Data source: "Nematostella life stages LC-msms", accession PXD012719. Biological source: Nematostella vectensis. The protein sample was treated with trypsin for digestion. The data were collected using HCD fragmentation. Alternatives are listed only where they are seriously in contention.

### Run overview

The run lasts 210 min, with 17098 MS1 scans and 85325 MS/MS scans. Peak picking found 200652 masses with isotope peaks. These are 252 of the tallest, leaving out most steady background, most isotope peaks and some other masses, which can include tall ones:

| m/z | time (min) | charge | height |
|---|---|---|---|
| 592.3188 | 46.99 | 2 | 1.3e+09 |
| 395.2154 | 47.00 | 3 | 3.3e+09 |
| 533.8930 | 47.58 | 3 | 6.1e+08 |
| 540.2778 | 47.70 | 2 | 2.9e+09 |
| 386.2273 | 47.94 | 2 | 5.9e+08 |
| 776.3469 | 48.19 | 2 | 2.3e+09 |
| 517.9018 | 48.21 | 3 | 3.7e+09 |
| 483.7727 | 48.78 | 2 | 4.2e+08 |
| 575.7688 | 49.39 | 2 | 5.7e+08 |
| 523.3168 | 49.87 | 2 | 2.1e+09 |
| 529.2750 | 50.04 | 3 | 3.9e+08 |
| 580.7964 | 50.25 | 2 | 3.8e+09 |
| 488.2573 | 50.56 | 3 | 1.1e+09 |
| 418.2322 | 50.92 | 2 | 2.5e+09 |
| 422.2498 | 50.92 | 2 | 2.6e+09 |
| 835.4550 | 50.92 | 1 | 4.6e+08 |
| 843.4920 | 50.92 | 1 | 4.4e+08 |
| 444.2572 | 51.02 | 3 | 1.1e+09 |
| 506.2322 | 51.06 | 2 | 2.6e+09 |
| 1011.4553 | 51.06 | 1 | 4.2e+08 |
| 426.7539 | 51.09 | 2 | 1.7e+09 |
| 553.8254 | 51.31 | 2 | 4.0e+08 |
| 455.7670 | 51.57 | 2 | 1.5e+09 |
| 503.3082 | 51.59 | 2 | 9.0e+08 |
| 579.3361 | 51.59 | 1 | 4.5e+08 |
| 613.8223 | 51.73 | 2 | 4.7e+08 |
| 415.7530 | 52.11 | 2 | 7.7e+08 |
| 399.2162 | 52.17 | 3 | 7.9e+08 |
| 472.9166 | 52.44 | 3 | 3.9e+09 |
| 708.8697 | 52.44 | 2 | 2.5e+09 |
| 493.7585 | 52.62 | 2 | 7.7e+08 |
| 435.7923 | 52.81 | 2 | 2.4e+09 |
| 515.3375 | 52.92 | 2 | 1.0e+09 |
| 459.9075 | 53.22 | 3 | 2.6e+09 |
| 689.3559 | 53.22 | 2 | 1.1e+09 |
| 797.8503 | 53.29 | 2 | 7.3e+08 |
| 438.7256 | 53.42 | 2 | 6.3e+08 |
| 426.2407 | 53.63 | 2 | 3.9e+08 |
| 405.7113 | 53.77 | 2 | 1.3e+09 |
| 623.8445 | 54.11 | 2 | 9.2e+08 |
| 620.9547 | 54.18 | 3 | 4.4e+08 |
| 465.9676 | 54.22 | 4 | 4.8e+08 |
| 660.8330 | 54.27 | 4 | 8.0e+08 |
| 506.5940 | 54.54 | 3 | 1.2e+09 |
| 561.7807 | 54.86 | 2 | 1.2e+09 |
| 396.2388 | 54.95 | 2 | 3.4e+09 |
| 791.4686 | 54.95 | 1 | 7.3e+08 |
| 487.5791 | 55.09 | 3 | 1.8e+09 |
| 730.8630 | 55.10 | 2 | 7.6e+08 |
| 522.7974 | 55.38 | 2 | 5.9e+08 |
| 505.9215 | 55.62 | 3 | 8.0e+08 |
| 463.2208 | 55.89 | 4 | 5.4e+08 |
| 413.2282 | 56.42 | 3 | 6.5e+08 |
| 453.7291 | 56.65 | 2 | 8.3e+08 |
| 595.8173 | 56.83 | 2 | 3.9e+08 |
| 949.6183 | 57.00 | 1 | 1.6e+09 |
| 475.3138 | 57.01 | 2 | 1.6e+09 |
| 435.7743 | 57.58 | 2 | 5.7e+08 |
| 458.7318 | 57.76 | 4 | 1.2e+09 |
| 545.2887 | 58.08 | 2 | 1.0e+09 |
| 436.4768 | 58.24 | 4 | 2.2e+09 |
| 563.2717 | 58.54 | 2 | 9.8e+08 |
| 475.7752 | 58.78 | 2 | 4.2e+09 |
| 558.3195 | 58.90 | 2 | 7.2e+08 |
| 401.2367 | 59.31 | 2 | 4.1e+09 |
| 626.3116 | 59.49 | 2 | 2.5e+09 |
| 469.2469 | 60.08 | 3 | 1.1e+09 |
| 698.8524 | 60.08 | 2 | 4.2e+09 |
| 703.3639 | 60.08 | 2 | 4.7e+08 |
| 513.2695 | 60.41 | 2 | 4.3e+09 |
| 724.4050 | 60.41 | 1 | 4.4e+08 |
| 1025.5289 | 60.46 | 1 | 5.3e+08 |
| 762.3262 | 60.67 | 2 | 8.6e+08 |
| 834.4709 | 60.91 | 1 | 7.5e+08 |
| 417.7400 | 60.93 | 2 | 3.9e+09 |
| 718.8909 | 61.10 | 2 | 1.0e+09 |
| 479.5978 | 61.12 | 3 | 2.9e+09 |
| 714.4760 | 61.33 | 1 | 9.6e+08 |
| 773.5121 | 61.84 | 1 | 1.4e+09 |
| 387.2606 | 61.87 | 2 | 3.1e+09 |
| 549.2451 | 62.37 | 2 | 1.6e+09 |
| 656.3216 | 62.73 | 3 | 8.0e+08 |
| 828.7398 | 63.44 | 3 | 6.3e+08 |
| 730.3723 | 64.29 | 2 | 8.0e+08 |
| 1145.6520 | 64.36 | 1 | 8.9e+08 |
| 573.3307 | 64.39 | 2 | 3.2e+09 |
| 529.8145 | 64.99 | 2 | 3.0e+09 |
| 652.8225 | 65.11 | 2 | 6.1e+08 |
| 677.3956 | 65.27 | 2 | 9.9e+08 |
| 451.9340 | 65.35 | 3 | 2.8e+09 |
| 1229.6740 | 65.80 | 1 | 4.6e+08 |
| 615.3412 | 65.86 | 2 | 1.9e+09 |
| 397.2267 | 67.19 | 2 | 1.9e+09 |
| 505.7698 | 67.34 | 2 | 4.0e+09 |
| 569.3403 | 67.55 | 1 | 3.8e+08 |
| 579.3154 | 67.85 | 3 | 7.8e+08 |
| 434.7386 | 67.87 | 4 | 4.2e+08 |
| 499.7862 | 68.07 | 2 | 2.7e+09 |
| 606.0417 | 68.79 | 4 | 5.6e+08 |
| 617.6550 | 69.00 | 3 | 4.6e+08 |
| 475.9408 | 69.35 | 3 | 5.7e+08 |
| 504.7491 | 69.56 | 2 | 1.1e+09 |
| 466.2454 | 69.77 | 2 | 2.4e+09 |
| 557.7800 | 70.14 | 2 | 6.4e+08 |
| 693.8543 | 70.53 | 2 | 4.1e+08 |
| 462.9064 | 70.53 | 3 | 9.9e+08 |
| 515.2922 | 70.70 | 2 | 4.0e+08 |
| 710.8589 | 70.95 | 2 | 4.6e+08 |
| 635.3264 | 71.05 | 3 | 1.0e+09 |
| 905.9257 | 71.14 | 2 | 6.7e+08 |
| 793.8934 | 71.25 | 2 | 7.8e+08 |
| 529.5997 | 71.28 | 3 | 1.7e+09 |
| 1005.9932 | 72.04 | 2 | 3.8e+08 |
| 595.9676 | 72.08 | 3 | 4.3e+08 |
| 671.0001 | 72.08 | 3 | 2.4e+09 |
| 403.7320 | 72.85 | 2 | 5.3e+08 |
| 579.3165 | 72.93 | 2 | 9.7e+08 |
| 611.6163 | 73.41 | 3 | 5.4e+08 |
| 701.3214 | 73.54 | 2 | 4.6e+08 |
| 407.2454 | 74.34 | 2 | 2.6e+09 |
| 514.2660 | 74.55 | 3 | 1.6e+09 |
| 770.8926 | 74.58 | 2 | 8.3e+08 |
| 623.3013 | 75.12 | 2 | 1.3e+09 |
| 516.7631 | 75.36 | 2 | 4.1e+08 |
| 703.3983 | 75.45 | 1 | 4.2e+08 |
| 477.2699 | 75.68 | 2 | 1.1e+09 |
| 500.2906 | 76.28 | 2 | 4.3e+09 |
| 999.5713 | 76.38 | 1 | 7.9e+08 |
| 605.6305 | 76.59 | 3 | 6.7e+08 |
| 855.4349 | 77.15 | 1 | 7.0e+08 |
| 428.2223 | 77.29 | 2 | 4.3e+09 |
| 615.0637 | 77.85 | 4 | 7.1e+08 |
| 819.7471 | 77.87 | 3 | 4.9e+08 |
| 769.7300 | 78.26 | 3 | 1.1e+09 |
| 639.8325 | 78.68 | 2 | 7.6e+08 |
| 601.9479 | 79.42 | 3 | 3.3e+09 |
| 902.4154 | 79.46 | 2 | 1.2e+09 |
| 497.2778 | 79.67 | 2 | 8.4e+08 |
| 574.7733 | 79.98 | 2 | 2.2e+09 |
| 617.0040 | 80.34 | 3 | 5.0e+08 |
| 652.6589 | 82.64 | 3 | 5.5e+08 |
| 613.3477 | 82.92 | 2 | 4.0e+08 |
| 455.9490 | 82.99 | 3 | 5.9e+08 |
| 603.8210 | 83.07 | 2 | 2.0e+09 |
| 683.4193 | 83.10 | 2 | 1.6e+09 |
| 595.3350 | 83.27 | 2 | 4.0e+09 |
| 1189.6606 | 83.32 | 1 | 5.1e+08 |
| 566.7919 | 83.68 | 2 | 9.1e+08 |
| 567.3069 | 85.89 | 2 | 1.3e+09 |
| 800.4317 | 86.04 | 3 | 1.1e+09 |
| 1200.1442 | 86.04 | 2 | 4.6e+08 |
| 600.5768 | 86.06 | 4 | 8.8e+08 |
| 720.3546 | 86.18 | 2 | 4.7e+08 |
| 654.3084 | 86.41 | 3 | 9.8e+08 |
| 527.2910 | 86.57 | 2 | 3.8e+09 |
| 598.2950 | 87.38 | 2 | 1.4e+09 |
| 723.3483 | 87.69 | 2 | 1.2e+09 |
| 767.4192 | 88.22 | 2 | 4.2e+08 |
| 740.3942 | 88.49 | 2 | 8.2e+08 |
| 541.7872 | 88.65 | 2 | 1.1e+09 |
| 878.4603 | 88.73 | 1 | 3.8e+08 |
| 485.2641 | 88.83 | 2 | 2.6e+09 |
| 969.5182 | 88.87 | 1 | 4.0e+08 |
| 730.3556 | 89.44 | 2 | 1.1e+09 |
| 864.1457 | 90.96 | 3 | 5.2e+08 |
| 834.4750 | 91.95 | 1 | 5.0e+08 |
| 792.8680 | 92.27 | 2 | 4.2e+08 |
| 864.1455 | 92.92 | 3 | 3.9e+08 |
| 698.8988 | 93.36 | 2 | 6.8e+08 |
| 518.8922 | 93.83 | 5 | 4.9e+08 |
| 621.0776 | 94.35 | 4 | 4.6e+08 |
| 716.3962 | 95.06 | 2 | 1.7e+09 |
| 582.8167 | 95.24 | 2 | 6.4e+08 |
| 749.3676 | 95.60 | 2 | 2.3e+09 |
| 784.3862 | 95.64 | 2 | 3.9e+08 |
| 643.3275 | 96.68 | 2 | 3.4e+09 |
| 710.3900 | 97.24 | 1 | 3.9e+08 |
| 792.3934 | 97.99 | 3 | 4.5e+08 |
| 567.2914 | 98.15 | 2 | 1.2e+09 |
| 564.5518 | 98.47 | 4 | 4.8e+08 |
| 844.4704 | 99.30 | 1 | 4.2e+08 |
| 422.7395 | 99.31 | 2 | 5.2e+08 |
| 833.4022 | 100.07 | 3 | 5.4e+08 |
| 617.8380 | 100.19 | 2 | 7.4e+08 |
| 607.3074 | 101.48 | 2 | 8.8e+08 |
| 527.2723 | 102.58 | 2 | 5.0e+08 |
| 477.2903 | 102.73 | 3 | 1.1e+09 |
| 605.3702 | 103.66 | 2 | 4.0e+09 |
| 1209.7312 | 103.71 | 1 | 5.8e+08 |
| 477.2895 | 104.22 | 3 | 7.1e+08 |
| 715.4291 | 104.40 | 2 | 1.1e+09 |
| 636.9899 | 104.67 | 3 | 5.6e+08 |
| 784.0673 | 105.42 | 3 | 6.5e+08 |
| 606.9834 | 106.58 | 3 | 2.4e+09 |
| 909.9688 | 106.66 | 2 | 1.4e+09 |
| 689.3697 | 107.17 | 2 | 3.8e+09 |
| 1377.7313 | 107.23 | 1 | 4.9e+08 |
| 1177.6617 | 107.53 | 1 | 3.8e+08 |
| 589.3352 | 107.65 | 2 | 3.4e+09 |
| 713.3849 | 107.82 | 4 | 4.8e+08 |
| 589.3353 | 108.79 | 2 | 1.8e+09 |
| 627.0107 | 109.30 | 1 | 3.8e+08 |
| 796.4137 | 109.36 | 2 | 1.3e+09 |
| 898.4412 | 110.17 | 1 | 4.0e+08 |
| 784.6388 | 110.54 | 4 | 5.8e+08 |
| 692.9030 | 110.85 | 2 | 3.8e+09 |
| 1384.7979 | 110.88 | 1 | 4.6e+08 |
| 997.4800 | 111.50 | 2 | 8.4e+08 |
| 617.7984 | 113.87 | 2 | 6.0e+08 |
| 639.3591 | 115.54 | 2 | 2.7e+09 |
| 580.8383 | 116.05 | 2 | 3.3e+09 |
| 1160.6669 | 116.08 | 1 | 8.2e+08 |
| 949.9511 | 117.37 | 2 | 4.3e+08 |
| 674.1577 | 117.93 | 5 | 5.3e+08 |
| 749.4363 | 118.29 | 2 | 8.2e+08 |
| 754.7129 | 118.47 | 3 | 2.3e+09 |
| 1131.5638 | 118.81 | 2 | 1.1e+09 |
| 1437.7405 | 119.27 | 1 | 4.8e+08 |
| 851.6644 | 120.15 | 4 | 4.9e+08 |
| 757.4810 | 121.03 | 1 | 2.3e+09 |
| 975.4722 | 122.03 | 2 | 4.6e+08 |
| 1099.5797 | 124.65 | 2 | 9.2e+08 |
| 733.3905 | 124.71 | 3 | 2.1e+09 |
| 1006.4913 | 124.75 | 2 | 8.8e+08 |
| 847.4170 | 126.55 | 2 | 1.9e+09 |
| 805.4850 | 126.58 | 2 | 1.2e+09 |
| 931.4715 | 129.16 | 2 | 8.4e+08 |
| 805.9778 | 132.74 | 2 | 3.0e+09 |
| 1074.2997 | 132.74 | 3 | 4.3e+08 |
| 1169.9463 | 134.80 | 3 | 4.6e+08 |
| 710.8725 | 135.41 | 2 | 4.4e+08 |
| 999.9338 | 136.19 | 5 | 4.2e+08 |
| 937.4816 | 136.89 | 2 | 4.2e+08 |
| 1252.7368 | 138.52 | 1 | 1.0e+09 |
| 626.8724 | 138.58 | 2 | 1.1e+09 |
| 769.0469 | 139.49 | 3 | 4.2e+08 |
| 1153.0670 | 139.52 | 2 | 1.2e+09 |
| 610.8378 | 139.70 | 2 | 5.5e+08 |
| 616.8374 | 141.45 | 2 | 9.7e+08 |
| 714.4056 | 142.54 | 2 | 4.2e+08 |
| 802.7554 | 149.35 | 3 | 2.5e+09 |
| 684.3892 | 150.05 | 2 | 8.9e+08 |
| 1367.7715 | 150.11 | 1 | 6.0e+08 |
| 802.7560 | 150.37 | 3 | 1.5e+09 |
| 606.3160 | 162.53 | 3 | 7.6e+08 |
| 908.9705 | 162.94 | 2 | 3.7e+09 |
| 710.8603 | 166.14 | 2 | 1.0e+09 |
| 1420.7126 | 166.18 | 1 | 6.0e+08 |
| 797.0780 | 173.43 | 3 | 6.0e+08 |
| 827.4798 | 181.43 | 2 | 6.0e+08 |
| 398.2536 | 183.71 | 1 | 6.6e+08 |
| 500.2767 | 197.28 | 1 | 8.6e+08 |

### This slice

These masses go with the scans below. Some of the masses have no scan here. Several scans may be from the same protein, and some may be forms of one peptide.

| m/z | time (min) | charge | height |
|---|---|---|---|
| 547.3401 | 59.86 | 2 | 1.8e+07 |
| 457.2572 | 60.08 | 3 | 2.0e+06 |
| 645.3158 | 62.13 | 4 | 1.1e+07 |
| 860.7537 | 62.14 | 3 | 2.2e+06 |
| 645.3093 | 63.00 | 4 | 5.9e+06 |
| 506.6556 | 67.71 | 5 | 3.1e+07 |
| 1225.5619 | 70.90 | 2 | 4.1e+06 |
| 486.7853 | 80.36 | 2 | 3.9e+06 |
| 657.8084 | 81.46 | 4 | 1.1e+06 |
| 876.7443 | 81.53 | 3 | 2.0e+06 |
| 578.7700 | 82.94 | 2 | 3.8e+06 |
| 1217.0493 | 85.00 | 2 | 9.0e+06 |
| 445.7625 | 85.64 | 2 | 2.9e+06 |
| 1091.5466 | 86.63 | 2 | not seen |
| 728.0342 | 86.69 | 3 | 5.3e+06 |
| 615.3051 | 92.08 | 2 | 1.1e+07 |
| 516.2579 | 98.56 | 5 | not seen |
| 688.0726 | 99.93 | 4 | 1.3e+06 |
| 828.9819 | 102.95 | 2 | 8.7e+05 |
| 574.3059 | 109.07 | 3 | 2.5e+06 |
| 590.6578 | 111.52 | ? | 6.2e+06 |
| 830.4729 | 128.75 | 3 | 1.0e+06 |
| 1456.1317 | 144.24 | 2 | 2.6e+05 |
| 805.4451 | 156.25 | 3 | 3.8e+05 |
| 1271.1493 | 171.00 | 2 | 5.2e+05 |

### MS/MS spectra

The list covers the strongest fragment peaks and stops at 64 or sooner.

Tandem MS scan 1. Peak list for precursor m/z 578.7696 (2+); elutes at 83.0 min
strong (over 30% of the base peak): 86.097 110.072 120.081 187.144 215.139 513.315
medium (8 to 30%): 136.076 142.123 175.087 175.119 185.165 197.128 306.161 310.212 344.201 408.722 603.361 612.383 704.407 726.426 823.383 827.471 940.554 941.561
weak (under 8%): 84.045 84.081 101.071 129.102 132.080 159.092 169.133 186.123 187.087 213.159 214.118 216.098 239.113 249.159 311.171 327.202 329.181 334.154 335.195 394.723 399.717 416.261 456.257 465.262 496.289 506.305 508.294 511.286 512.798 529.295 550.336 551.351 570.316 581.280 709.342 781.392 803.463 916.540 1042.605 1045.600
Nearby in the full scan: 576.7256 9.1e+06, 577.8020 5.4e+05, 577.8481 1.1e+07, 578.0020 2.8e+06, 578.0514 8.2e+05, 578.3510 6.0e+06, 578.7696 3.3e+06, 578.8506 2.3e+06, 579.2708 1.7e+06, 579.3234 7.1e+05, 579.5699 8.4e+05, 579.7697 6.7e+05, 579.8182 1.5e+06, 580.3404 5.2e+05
Best match: FWNQGYWR
Probability: 98%
Not ruled out: -
From: Glucosyltransferase 24 catalytic domain-containing protein (NEMVEDRAFT_v1g135928, A7SWY1)
Peak annotations:
84.05: Imm-Q-NH3
101.07: Imm-Q
120.08: Imm-F
136.08: Imm-Y
159.09: Imm-W
175.12: y1
306.16: a2
334.15: b2
581.28: y4
709.34: y5
823.38: y6
Probable co-eluting peptide: HTVVLHELVTPIFAR (3+), giving b2 239.11, y4 506.31, b5 550.34, y5 603.36, y6 704.41, y9 1045.60

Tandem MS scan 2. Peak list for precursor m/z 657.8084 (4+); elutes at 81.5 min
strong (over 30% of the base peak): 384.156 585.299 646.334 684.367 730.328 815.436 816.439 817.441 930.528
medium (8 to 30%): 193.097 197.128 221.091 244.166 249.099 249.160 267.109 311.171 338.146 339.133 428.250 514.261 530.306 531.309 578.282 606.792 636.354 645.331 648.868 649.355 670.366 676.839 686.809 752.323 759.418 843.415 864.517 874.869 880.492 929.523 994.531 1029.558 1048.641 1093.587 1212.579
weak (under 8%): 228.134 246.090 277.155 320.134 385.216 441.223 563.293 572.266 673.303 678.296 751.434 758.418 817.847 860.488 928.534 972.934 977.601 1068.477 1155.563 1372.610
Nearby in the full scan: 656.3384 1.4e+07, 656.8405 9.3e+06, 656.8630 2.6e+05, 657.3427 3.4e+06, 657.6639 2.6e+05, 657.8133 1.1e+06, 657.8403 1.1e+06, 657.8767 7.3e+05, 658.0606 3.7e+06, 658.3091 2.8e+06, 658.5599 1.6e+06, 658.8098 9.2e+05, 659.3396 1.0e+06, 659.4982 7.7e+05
Best match: RIDEAVPVNMMC[Carbamidomethyl]GPSQLGTMHER
Probability: 99%
Not ruled out: -
From: Persulfide dioxygenase ETHE1, mitochondrial (NEMVEDRAFT_v1g184895, A7S2J6)
Peak annotations:
311.17: int(PVN)
385.22: b3
441.22: y3
514.26: b4
563.29: b10^2+
572.27: y4
578.28: y10^2+
585.30: b5
606.79: y11^2+
673.30: y5
678.30: y12-NH3^2+
684.37: b6
686.81: y12^2+
730.33: y6
752.32: y13^2+
817.85: y14^2+
843.42: y7
874.87: y15^2+
880.49: b8
972.93: y17^2+
994.53: b9
1155.56: y10
1212.58: y11
1372.61: y12

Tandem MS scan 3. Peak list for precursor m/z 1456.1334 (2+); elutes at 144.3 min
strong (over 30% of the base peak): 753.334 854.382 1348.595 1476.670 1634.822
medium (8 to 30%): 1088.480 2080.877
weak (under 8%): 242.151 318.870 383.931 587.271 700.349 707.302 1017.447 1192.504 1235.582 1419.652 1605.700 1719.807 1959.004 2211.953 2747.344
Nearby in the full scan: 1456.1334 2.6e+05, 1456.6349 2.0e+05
Best match: TDLQELMDMDLEGAPYAYTPFC[Carbamidomethyl]SSR selected as M+1
Probability: 90%
Not ruled out: -
From: Glucosyltransferase 24 catalytic domain-containing protein (NEMVEDRAFT_v1g135928, A7SWY1)
Peak annotations:
242.15: int(LQ)
587.27: b5
700.35: b6
753.33: y6
854.38: y7
1017.45: y8
1088.48: y9
1192.50: b10
1348.60: y11
1419.65: y12
1476.67: y13
1605.70: y14

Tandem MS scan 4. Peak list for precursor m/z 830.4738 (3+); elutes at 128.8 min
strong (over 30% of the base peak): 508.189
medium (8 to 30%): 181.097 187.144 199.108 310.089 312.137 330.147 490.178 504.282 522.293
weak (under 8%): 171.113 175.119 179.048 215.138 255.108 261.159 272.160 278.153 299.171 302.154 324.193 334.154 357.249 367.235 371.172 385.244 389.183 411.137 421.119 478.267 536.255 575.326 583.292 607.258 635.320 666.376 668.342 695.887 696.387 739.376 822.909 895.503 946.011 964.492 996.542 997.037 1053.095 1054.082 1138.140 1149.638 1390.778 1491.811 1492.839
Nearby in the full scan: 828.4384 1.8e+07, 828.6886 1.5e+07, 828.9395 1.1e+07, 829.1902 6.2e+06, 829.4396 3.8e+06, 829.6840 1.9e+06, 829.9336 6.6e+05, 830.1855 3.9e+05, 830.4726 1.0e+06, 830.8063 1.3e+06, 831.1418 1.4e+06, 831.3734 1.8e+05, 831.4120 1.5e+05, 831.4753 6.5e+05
Best match: TLGLLTTNALTPVKEQIISFAMK
Probability: 99%
Not ruled out: -
From: Ubiquinone biosynthesis monooxygenase COQ6, mitochondrial (NEMVEDRAFT_v1g182839, A7RWT5)
Peak annotations:
187.14: a2
215.14: b2
272.16: b3
278.15: y2
357.25: a4
367.24: b4-H2O
385.24: b4
583.29: y5
695.89: y12^2+
696.39: y6
895.50: y16^2+
946.01: y17^2+
996.54: y18^2+
997.04: y18^2+ 13C
1053.10: y19^2+
1138.14: y21^2+
1390.78: y12
1491.81: y13

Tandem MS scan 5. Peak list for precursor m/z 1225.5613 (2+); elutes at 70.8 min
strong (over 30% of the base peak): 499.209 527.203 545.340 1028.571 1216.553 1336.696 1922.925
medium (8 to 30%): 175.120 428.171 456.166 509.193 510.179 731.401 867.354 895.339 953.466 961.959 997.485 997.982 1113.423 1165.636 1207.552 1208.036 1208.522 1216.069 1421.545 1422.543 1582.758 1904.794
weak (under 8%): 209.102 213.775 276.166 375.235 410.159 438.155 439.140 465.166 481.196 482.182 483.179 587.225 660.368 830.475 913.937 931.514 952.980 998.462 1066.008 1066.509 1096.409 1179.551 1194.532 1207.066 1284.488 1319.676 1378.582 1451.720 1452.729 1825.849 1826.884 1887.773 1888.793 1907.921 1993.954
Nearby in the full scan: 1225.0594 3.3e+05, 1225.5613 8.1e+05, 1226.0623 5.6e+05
Best match: C[Carbamidomethyl]GTHAPGWMDGNHPTVADGIVTR selected as M+1
Probability: 90%
Not ruled out: -
From: a variant or close relative of UMOD/GP2/OIT3-like D8C domain-containing protein (NEMVEDRAFT_v1g200164, A7RPI2)
Peak annotations:
175.12: y1
209.10: int(HA)
276.17: y2
375.24: y3
428.17: a4
438.16: b4-H2O
456.17: b4
499.21: a5
509.19: b5-H2O
527.20: b5
545.34: y5
587.23: int(PGWMD)
660.37: y6
731.40: y7
830.48: y8
867.35: b8
931.51: y9
961.96: y18^2+
997.49: y19^2+
997.98: y19^2+ 13C
1028.57: y10
1066.01: y20^2+
1066.51: y20^2+ 13C
1113.42: b10
1165.64: y11
1216.55: precursor-NH3^2+
1284.49: b12
1319.68: y13-NH3
1336.70: y13
1421.55: b13
1422.54: b13 13C
1451.72: y14
1452.73: y14 13C
1582.76: y15
1825.85: y17
1887.77: b18-NH3
1888.79: b18-NH3 13C
1904.79: b18
1922.93: y18
1993.95: y19

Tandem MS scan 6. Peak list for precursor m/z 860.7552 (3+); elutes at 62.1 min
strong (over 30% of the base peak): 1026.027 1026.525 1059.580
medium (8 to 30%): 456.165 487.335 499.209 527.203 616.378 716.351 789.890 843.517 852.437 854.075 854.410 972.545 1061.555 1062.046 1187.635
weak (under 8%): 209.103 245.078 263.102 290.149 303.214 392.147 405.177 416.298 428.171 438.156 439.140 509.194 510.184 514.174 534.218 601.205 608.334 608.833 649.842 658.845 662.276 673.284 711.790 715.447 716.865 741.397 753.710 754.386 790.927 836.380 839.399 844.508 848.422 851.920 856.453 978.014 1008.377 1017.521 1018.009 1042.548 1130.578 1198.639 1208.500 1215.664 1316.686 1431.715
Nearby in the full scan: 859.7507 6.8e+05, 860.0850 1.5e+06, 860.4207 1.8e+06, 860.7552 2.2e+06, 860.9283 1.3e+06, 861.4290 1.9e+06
Best match: C[Carbamidomethyl]GTHAPGWMEGSHPTVAEGIVTRK selected as M+2
Probability: 90%
Not ruled out: -
From: EGF-like domain-containing protein (NEMVEDRAFT_v1g197208, A7RHH9)
Peak annotations:
209.10: int(HA)
303.21: y2
428.17: a4
438.16: b4-H2O
456.17: b4
499.21: a5
509.19: b5-H2O
527.20: b5
790.93: y15^2+
854.08: precursor-H2O^3+
854.41: precursor-NH3^3+
856.45: y16^2+
1017.52: y19-H2O^2+
1018.01: y19-NH3^2+
1026.53: y19^2+
1062.05: y20^2+
1130.58: y21^2+

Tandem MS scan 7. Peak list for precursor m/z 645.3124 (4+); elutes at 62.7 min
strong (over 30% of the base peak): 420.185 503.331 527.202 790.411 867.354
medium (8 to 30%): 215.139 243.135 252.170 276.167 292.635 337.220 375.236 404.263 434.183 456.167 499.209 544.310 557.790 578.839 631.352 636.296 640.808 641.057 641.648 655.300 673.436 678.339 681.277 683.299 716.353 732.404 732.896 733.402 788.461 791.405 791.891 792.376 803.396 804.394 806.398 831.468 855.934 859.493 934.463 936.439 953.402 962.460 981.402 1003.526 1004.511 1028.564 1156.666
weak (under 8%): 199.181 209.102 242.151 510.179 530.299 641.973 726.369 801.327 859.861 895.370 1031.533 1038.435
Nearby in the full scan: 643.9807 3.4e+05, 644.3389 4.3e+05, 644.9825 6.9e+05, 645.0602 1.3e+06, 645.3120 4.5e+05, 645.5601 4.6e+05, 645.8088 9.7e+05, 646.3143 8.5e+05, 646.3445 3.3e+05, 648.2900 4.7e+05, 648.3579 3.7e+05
Best match: C[Carbamidomethyl]GTHAPGWMDGNHPTVADGIVTRK selected as M+1
Probability: 90%
Not ruled out: -
From: a variant or close relative of UMOD/GP2/OIT3-like D8C domain-containing protein (NEMVEDRAFT_v1g200164, A7RPI2)
Peak annotations:
209.10: int(HA)
252.17: y4^2+
337.22: y6^2+
404.26: y3
434.18: b8^2+
456.17: b4
499.21: a5
503.33: y4
527.20: b5
578.84: y11^2+
640.81: precursor-NH3^4+
641.06: precursor-NH3^4+ 13C
673.44: y6
681.28: b7
732.90: y14^2+
733.40: y14^2+ 13C
788.46: y7
790.41: y15^2+
801.33: b15-H2O^2+
806.40: y23^3+
855.93: y16^2+
859.49: y8
859.86: b16^2+
867.35: b8
895.37: b17^2+
981.40: b19^2+
1156.67: y11

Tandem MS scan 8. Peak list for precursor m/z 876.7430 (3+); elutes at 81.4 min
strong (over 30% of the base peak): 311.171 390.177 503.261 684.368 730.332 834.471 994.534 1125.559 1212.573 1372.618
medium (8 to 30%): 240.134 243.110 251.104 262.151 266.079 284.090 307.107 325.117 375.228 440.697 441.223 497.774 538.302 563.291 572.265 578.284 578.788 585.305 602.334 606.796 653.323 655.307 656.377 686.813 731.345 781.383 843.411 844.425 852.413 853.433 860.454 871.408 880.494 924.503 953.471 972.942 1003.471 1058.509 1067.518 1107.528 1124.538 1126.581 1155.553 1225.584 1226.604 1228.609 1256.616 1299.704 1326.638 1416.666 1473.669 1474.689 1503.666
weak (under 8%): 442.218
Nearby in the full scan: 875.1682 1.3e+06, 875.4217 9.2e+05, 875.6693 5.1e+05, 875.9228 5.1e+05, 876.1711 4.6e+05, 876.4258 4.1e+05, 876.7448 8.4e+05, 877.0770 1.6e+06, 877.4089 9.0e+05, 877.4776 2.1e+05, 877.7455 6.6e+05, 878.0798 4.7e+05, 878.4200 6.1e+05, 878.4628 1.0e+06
The same neutral mass as scan 2, at another charge and at about the same time. Recurring here: scan 2's y7, y10, y10^2+, y11, y11^2+, y12, y12^2+ and y17^2+.
Best match: RIDEAVPVNMMC[Carbamidomethyl]GPSQLGTMHER
Probability: 99%
Not ruled out: -
From: Persulfide dioxygenase ETHE1, mitochondrial (NEMVEDRAFT_v1g184895, A7S2J6)
Peak annotations:
311.17: int(PVN)
441.22: y3
497.77: b9^2+
563.29: b10^2+
572.27: y4
578.28: y10^2+
578.79: y10^2+ 13C
585.31: b5
606.80: y11^2+
655.31: y5-H2O
656.38: a6
684.37: b6
686.81: y12^2+
730.33: y6
843.41: y7
880.49: b8
953.47: y8-H2O
972.94: y17^2+
994.53: b9
1058.51: y9
1125.56: b10
1155.55: y10
1212.57: y11
1256.62: b11
1372.62: y12
1416.67: b12
1473.67: b13
1503.67: y13

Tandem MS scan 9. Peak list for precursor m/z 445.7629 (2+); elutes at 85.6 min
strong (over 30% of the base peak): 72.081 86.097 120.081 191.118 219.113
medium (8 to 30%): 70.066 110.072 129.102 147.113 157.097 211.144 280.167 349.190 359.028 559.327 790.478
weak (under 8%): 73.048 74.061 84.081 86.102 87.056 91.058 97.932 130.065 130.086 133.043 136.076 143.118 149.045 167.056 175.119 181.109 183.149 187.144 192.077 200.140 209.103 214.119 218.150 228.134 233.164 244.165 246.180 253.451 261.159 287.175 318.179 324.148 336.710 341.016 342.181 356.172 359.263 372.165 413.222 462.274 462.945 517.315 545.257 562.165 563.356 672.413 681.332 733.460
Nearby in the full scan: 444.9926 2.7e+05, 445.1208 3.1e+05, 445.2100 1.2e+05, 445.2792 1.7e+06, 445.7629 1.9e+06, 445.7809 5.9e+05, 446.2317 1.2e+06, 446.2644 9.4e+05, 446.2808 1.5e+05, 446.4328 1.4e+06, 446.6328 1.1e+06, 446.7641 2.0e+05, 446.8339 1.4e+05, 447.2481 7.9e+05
Best match: AFLPIMAK
Probability: 99%
Not ruled out: -
From: Glucosyltransferase 24 catalytic domain-containing protein (NEMVEDRAFT_v1g135928, A7SWY1)
Peak annotations:
70.07: Imm-P
84.08: Imm-K-NH3
86.10: Imm-L/I
120.08: Imm-F
129.10: y1-H2O
130.09: y1-NH3
147.11: y1
183.15: int(LP-CO)
191.12: a2
200.14: y2-H2O
211.14: int(LP)
218.15: y2
219.11: b2
233.16: int(FL-CO)
261.16: int(FL)
280.17: y5^2+
336.71: y6^2+
342.18: int(PIM)
349.19: y3
413.22: int(PIMA)
462.27: y4
559.33: y5
672.41: y6

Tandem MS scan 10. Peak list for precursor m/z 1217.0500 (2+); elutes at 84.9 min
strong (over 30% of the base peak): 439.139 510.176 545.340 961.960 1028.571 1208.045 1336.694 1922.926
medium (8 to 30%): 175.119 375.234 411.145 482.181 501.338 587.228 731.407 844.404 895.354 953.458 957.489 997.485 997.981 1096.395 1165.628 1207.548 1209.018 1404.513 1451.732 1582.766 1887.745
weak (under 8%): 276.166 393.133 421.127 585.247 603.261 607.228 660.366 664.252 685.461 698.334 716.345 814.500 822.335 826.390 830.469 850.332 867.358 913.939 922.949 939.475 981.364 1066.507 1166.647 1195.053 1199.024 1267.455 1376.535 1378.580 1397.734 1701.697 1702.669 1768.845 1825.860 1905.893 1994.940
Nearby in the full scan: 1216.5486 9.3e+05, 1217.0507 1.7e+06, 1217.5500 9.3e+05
Best match: C[Pyro-carbamidomethyl]GTHAPGWMEGSHPTVAEGIVTR
Probability: 70%
Not ruled out: -
From: EGF-like domain-containing protein (NEMVEDRAFT_v1g197208, A7RHH9), if the peptide is right
Peak annotations:
175.12: y1
276.17: y2
375.23: y3
411.15: a4
421.13: b4-H2O
439.14: b4
482.18: a5
510.18: b5
545.34: y5
607.23: b6
664.25: b7
822.34: a8
850.33: b8
913.94: y17^2+
953.46: y18-H2O^2+
981.36: b9
997.98: y19^2+
1066.51: y20^2+
1208.05: precursor-H2O^2+
1905.89: y18-H2O
1994.94: y19

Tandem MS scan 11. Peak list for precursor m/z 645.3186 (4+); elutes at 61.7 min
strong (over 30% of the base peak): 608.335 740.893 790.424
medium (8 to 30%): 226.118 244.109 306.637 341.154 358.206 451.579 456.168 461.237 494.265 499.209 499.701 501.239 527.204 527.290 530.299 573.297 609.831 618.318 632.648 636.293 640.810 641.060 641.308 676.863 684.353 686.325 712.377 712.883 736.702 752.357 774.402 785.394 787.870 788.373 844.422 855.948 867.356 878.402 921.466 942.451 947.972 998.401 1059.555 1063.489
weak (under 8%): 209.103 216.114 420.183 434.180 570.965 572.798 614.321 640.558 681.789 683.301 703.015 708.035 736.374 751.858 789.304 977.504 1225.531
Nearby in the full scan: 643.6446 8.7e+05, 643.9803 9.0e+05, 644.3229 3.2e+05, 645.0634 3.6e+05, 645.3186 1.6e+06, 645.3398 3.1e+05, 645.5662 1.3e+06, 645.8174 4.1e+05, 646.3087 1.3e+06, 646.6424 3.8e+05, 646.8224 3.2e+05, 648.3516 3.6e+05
Best match: unknown

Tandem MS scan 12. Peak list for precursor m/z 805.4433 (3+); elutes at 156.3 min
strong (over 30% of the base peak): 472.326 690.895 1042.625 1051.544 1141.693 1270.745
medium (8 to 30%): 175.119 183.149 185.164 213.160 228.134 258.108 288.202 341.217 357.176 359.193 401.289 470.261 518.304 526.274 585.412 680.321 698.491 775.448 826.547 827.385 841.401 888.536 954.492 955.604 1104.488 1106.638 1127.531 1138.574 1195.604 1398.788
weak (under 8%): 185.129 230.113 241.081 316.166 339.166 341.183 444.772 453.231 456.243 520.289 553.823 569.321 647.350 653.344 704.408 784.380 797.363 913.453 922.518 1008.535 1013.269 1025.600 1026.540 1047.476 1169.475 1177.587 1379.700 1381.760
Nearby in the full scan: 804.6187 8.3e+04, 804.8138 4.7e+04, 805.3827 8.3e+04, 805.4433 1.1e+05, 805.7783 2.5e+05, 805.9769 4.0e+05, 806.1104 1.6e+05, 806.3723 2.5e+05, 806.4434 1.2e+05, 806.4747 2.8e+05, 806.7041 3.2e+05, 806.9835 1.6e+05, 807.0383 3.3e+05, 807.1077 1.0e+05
Best match: LAFKPFALFALGSPIGMFMTVR
Probability: 99%
Not ruled out: -
From: Phospholipase DDHD2 (NEMVEDRAFT_v1g117655, A7SGQ9)
Peak annotations:
175.12: y1
185.13: b2
316.17: int(PFA)
444.77: b8^2+
518.30: b9^2+
526.27: y9^2+
553.82: b10^2+
647.35: int(PFALFA)
653.34: y5
704.41: b6
775.45: b7
784.38: y6
841.40: y7
888.54: b8
954.49: y8
1051.54: y9
1106.64: b10
1138.57: y10
1177.59: y11-H2O
1195.60: y11
1379.70: y13
Probable co-eluting peptide: GLNFMIHADGAWGGYFC[Carbamidomethyl]TMLR (3+), giving y2 288.20, y4 520.29, y5 680.32, y6 827.39, y8 1047.48, y9 1104.49, b11 1127.53

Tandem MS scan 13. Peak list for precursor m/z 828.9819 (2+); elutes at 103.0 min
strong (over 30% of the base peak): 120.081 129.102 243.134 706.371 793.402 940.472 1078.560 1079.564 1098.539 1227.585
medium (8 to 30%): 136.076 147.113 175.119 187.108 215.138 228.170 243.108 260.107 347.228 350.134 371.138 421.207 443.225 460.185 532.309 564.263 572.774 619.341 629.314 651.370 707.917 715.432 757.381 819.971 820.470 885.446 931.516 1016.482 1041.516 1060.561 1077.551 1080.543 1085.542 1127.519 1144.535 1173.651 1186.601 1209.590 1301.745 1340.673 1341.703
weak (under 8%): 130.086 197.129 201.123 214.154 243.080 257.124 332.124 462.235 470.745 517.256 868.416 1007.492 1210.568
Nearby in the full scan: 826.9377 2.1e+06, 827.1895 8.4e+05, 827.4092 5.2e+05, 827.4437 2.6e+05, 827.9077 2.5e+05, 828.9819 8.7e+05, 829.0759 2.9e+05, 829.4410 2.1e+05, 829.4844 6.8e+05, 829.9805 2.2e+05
Best match: ELIKLEQEVSLLSR
Probability: 90%
Not ruled out: -
From: Calcyclin-binding protein (NEMVEDRAFT_v1g166897, A7S627)
Peak annotations:
175.12: y1
215.14: a2
243.13: b2
651.37: y11^2+
707.92: y12^2+
819.97: precursor-H2O^2+
820.47: precursor-NH3^2+
931.52: y8
1060.56: y9
1173.65: y10
1301.75: y11

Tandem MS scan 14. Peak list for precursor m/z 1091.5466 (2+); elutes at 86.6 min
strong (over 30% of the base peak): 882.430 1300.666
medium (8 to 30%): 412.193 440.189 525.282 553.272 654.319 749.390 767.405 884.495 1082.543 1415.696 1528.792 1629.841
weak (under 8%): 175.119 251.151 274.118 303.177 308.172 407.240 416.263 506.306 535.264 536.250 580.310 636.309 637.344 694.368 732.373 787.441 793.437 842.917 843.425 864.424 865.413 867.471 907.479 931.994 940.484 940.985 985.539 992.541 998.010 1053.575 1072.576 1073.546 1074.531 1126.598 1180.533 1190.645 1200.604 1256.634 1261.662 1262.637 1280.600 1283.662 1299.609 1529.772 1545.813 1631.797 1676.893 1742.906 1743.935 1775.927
Best match: STNHLTLDPMSTPGNSLLQR
Probability: 75%
Not ruled out: -
Peak annotations:
175.12: y1
251.15: int(HL)
303.18: y2
412.19: a4
416.26: y3
440.19: b4
525.28: a5
535.26: b5-H2O
536.25: b5-NH3
553.27: b5
636.31: b6-H2O
654.32: b6
749.39: b7-H2O
767.41: b7
787.44: y7
864.42: b8-H2O
865.41: b8-NH3
867.47: y8-NH3
882.43: b8
884.50: y8
940.48: y17^2+
985.54: y9
1072.58: y10
1082.54: precursor-H2O^2+
1180.53: b11-NH3
1280.60: b12-H2O
1300.67: y12
1415.70: y13
1528.79: y14
1629.84: y15
1742.91: y16

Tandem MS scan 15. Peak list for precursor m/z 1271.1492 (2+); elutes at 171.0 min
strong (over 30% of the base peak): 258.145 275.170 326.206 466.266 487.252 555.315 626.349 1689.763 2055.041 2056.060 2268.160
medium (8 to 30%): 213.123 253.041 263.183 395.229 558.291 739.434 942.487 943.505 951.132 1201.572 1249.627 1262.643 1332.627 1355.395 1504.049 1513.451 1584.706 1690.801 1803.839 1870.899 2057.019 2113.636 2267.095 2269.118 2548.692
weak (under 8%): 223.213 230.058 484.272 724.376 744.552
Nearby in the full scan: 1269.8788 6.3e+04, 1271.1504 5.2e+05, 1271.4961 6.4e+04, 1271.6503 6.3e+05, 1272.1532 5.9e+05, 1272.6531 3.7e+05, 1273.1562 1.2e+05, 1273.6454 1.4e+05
Best match: [Acetyl]-AVLSAAALLDELMGSDRDLAPDQK
Probability: 99%
Not ruled out: -
From: Luc7-like protein 3 (NEMVEDRAFT_v1g137810, A7SYE8)
Peak annotations:
213.12: b2
258.15: y2-NH3
275.17: y2
326.21: b3
395.23: b4-H2O
466.27: b5-H2O
484.27: b5
487.25: y4
555.32: b6
558.29: y5
626.35: b7
739.43: b8
942.49: y8
1201.57: y11
1262.64: precursor-NH3^2+
1332.63: y12
1689.76: y15
1870.90: b18
2055.04: b20
2056.06: b20 13C
2267.10: b22

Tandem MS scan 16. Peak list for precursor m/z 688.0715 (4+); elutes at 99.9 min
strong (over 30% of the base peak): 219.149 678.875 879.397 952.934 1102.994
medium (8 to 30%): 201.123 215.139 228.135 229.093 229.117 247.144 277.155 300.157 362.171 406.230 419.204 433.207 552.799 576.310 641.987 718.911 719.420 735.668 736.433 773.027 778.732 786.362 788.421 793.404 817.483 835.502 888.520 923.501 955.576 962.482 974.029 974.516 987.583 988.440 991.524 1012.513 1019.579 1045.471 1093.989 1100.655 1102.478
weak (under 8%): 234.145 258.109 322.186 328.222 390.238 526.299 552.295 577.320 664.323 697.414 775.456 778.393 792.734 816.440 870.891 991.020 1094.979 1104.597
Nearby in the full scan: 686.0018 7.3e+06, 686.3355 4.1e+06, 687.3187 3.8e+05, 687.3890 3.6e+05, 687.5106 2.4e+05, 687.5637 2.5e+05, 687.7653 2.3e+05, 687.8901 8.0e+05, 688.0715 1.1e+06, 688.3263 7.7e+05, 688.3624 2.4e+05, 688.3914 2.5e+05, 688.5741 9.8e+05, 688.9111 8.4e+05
Best match: FVDAINNAFWEDMDRHPAVDTASK
Probability: 99%
Not ruled out: -
From: Ubiquinone biosynthesis monooxygenase COQ6, mitochondrial (NEMVEDRAFT_v1g182839, A7RWT5)
Peak annotations:
219.15: a2
234.15: y2
247.14: b2
300.16: int(DAI)
362.17: b3
406.23: y4
433.21: b4
664.32: y12^2+
773.03: y20^3+
786.36: y14^2+
788.42: y8
870.89: y15-NH3^2+
879.40: y15^2+
952.93: y16^2+
988.44: y17^2+
1045.47: y18^2+
1093.99: y19-NH3^2+
1102.48: y19^2+

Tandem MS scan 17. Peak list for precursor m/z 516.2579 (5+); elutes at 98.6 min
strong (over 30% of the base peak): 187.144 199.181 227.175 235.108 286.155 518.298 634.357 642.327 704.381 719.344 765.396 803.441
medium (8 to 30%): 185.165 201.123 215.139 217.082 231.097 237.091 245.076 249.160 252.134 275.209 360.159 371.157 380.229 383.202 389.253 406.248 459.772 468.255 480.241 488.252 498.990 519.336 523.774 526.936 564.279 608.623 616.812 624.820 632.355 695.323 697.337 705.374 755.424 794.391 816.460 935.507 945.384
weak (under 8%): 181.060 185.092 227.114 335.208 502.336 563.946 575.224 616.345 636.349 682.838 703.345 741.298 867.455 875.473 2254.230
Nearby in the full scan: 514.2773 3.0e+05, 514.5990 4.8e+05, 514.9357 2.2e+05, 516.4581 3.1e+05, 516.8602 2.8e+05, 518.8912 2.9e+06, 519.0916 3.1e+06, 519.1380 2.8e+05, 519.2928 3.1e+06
Best match: DFKPPGLN[Deamidated]ESKDPSEGIMDLMKK
Probability: 75%
Not ruled out: DFKPPGLNESKDPSEGIMDLMKK selected as M+1 15%
Deamidation and a 13C precursor both add about 1 Da.
From: Calcyclin-binding protein (NEMVEDRAFT_v1g166897, A7S627)
Peak annotations (first sequence):
235.11: a2
252.13: int(PPG)
275.21: y2
360.16: int(IMD)
371.16: int(PSEG)
380.23: int(KPPG)
383.20: y6^2+
406.25: y3
468.26: y8^2+
488.25: b4
519.34: y4
523.77: y9-H2O^2+
526.94: y14^3+
616.35: y5-H2O
624.82: y11^2+
634.36: y5
642.33: b6
697.34: y19^3+
755.42: b7
765.40: y6
935.51: y8

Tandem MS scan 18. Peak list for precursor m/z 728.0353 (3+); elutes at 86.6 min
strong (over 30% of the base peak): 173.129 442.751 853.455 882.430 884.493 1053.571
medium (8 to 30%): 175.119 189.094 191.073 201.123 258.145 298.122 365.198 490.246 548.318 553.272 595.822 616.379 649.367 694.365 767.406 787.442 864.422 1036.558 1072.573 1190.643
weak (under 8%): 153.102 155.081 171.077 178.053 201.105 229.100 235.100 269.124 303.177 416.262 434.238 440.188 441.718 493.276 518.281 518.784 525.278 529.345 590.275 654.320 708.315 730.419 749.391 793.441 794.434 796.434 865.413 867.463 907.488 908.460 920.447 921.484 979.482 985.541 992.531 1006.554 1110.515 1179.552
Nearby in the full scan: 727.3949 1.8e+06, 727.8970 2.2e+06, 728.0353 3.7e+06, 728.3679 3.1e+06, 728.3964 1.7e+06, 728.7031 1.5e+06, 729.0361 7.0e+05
Best match: STNHLTLDPMSTPGNSLLQR
Probability: 75%
Not ruled out: -
Peak annotations:
155.08: int(PG)
171.08: b2-H2O
173.13: int(SL-CO)
175.12: y1
201.11: int(PM-CO)
201.12: int(SL)
229.10: int(PM)
269.12: int(PGN)
303.18: y2
416.26: y3
434.24: y8-NH3^2+
440.19: b4
441.72: b8^2+
442.75: y8^2+
490.25: b9^2+
493.28: y9^2+
525.28: a5
529.35: y4
553.27: b5
590.28: b11-H2O^2+
616.38: y5
654.32: b6
730.42: y6
749.39: b7-H2O
767.41: b7
787.44: y7
864.42: b8-H2O
867.46: y8-NH3
882.43: b8
884.49: y8
979.48: b9
985.54: y9
1072.57: y10
1110.52: b10
1179.55: b11-H2O

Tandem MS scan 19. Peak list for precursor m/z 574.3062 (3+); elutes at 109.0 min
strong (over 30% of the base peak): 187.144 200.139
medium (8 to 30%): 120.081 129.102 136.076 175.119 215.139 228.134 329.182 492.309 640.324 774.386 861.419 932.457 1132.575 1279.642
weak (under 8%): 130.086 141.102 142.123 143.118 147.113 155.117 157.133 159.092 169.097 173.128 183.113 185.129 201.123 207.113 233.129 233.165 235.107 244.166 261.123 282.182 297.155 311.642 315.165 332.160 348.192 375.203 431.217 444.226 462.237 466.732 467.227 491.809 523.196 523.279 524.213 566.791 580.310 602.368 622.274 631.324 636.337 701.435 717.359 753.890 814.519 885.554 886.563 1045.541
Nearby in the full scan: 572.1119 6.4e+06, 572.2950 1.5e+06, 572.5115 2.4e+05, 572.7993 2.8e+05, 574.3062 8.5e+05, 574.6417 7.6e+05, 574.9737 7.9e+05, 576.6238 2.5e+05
Best match: TINIFSLASGHLYER
Probability: 99%
Not ruled out: -
From: Glucosyltransferase 24 catalytic domain-containing protein (NEMVEDRAFT_v1g135928, A7SWY1)
Peak annotations:
120.08: Imm-F
136.08: Imm-Y
157.13: int(LA-CO)
173.13: int(SL-CO)
175.12: y1
183.11: int(SL-H2O)
185.13: int(LA)
187.14: a2
200.14: int(IN-CO)
201.12: int(SL)
207.11: int(FS-CO)
215.14: b2
228.13: int(IN)
235.11: int(FS)
329.18: b3
348.19: int(IFS)
375.20: int(NIF)
431.22: y7^2+
462.24: int(NIFS)
466.73: y8^2+
467.23: y3
523.28: y9^2+
566.79: y10^2+
580.31: y4
631.32: y11-H2O^2+
640.32: y11^2+
753.89: y13^2+
774.39: y6
861.42: y7
932.46: y8
1045.54: y9
1132.58: y10
1279.64: y11

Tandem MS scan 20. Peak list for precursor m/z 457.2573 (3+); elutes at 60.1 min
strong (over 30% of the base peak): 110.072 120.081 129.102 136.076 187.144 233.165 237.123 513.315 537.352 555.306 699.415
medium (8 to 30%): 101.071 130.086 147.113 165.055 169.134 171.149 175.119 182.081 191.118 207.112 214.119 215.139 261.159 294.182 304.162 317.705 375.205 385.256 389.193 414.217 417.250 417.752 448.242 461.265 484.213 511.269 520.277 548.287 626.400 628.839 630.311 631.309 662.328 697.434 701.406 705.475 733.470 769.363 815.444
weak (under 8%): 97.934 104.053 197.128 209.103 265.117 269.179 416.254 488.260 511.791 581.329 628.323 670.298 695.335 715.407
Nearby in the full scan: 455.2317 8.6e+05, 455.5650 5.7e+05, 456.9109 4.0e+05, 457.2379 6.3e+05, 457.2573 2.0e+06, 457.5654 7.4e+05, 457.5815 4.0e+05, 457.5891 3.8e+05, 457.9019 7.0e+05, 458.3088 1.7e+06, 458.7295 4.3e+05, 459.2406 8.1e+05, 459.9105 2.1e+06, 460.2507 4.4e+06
Best match: LFSTSHALPVAAR
Probability: 99%
Not ruled out: -
From: Ubiquinone biosynthesis monooxygenase COQ6, mitochondrial (NEMVEDRAFT_v1g182839, A7RWT5)
Peak annotations:
110.07: Imm-H
120.08: Imm-F
175.12: y1
233.17: a2
261.16: b2
417.75: y8^2+
461.27: y9^2+
511.79: y10^2+
513.32: y5
555.31: y11^2+
626.40: y6
628.84: y12^2+
697.43: y7

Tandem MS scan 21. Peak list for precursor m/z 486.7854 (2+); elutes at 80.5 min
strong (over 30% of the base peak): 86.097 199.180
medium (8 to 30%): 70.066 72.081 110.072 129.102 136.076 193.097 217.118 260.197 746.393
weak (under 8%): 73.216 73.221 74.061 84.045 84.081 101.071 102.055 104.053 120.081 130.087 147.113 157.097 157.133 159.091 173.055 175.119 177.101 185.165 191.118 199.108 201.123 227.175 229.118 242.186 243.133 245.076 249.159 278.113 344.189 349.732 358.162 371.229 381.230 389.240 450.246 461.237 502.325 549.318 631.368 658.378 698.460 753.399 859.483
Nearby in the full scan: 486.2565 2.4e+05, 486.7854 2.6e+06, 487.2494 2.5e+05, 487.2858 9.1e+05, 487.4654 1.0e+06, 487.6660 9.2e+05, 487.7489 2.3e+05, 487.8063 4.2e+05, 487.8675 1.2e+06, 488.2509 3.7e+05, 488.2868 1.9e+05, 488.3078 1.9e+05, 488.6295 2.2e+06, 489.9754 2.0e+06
Best match: LIDELELK
Probability: 99%
Not ruled out: -
From: Persulfide dioxygenase ETHE1, mitochondrial (NEMVEDRAFT_v1g184895, A7S2J6)
Peak annotations:
84.05: Imm-E-H2O
84.08: Imm-K-NH3
86.10: Imm-L/I
102.06: Imm-E
129.10: y1-H2O
130.09: y1-NH3
147.11: y1
199.18: a2
201.12: int(ID-CO)
227.18: b2
229.12: int(ID)
242.19: y2-H2O
243.13: int(EL)
245.08: int(DE)
260.20: y2
358.16: int(IDE)
371.23: y3-H2O
389.24: y3
502.33: y4
631.37: y5
746.39: y6
859.48: y7

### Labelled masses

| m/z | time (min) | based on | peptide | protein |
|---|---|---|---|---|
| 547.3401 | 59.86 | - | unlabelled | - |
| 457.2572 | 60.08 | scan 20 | LFSTSHALPVAAR | Ubiquinone biosynthesis monooxygenase COQ6, mitochondrial (A7RWT5) |
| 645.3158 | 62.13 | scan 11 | unlabelled | - |
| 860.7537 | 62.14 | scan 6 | C[Carbamidomethyl]GTHAPGWMEGSHPTVAEGIVTRK selected as M+2 | EGF-like domain-containing protein (A7RHH9) |
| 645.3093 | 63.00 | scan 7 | C[Carbamidomethyl]GTHAPGWMDGNHPTVADGIVTRK selected as M+1 | a variant or close relative of UMOD/GP2/OIT3-like D8C domain-containing protein (A7RPI2) |
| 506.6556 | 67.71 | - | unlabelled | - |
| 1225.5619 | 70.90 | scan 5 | C[Carbamidomethyl]GTHAPGWMDGNHPTVADGIVTR selected as M+1 | a variant or close relative of UMOD/GP2/OIT3-like D8C domain-containing protein (A7RPI2) |
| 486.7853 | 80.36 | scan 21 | LIDELELK | Persulfide dioxygenase ETHE1, mitochondrial (A7S2J6) |
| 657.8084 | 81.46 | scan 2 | RIDEAVPVNMMC[Carbamidomethyl]GPSQLGTMHER | Persulfide dioxygenase ETHE1, mitochondrial (A7S2J6) |
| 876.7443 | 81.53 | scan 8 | RIDEAVPVNMMC[Carbamidomethyl]GPSQLGTMHER | Persulfide dioxygenase ETHE1, mitochondrial (A7S2J6) |
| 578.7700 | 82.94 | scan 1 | FWNQGYWR | Glucosyltransferase 24 catalytic domain-containing protein (A7SWY1) |
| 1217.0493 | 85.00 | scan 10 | C[Pyro-carbamidomethyl]GTHAPGWMEGSHPTVAEGIVTR (uncertain) | EGF-like domain-containing protein (A7RHH9), if the peptide is right |
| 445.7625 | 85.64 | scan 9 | AFLPIMAK | Glucosyltransferase 24 catalytic domain-containing protein (A7SWY1) |
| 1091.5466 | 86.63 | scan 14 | STNHLTLDPMSTPGNSLLQR (uncertain) | - |
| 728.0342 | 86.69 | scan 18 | STNHLTLDPMSTPGNSLLQR (uncertain) | - |
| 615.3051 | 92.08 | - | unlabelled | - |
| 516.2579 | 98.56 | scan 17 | DFKPPGLN[Deamidated]ESKDPSEGIMDLMKK (uncertain) | Calcyclin-binding protein (A7S627) |
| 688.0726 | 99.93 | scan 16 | FVDAINNAFWEDMDRHPAVDTASK | Ubiquinone biosynthesis monooxygenase COQ6, mitochondrial (A7RWT5) |
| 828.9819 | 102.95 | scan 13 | ELIKLEQEVSLLSR | Calcyclin-binding protein (A7S627) |
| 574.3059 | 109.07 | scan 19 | TINIFSLASGHLYER | Glucosyltransferase 24 catalytic domain-containing protein (A7SWY1) |
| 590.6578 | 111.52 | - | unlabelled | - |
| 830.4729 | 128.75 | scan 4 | TLGLLTTNALTPVKEQIISFAMK | Ubiquinone biosynthesis monooxygenase COQ6, mitochondrial (A7RWT5) |
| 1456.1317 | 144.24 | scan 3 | TDLQELMDMDLEGAPYAYTPFC[Carbamidomethyl]SSR selected as M+1 | Glucosyltransferase 24 catalytic domain-containing protein (A7SWY1) |
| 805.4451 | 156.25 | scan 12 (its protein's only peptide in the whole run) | LAFKPFALFALGSPIGMFMTVR | Phospholipase DDHD2 (A7SGQ9) (rests on one peptide) |
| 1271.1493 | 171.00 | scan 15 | [Acetyl]-AVLSAAALLDELMGSDRDLAPDQK | Luc7-like protein 3 (A7SYE8) |

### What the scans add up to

- Scans 1, 3, 9 and 19: 4 peptides of Glucosyltransferase 24 catalytic domain-containing protein (NEMVEDRAFT_v1g135928, A7SWY1). These scans cover residues 15-29, 61-68, 125-149 and 157-164 of its 283 residues.
- Scans 2, 8 and 21: 2 peptides of Persulfide dioxygenase ETHE1, mitochondrial (NEMVEDRAFT_v1g184895, A7S2J6). These scans cover residues 46-53 and 217-239 of its 242 residues.
- Scans 4, 16 and 20: 3 peptides of Ubiquinone biosynthesis monooxygenase COQ6, mitochondrial (NEMVEDRAFT_v1g182839, A7RWT5). These scans cover residues 294-317 and 440-475 of its 475 residues.
- Scans 5 and 7: 2 peptides of UMOD/GP2/OIT3-like D8C domain-containing protein (NEMVEDRAFT_v1g200164, A7RPI2) or of its close relatives.
- Scans 13 and 17: 2 peptides of Calcyclin-binding protein (NEMVEDRAFT_v1g166897, A7S627). These scans cover residues 33-46 and 176-198 of its 227 residues.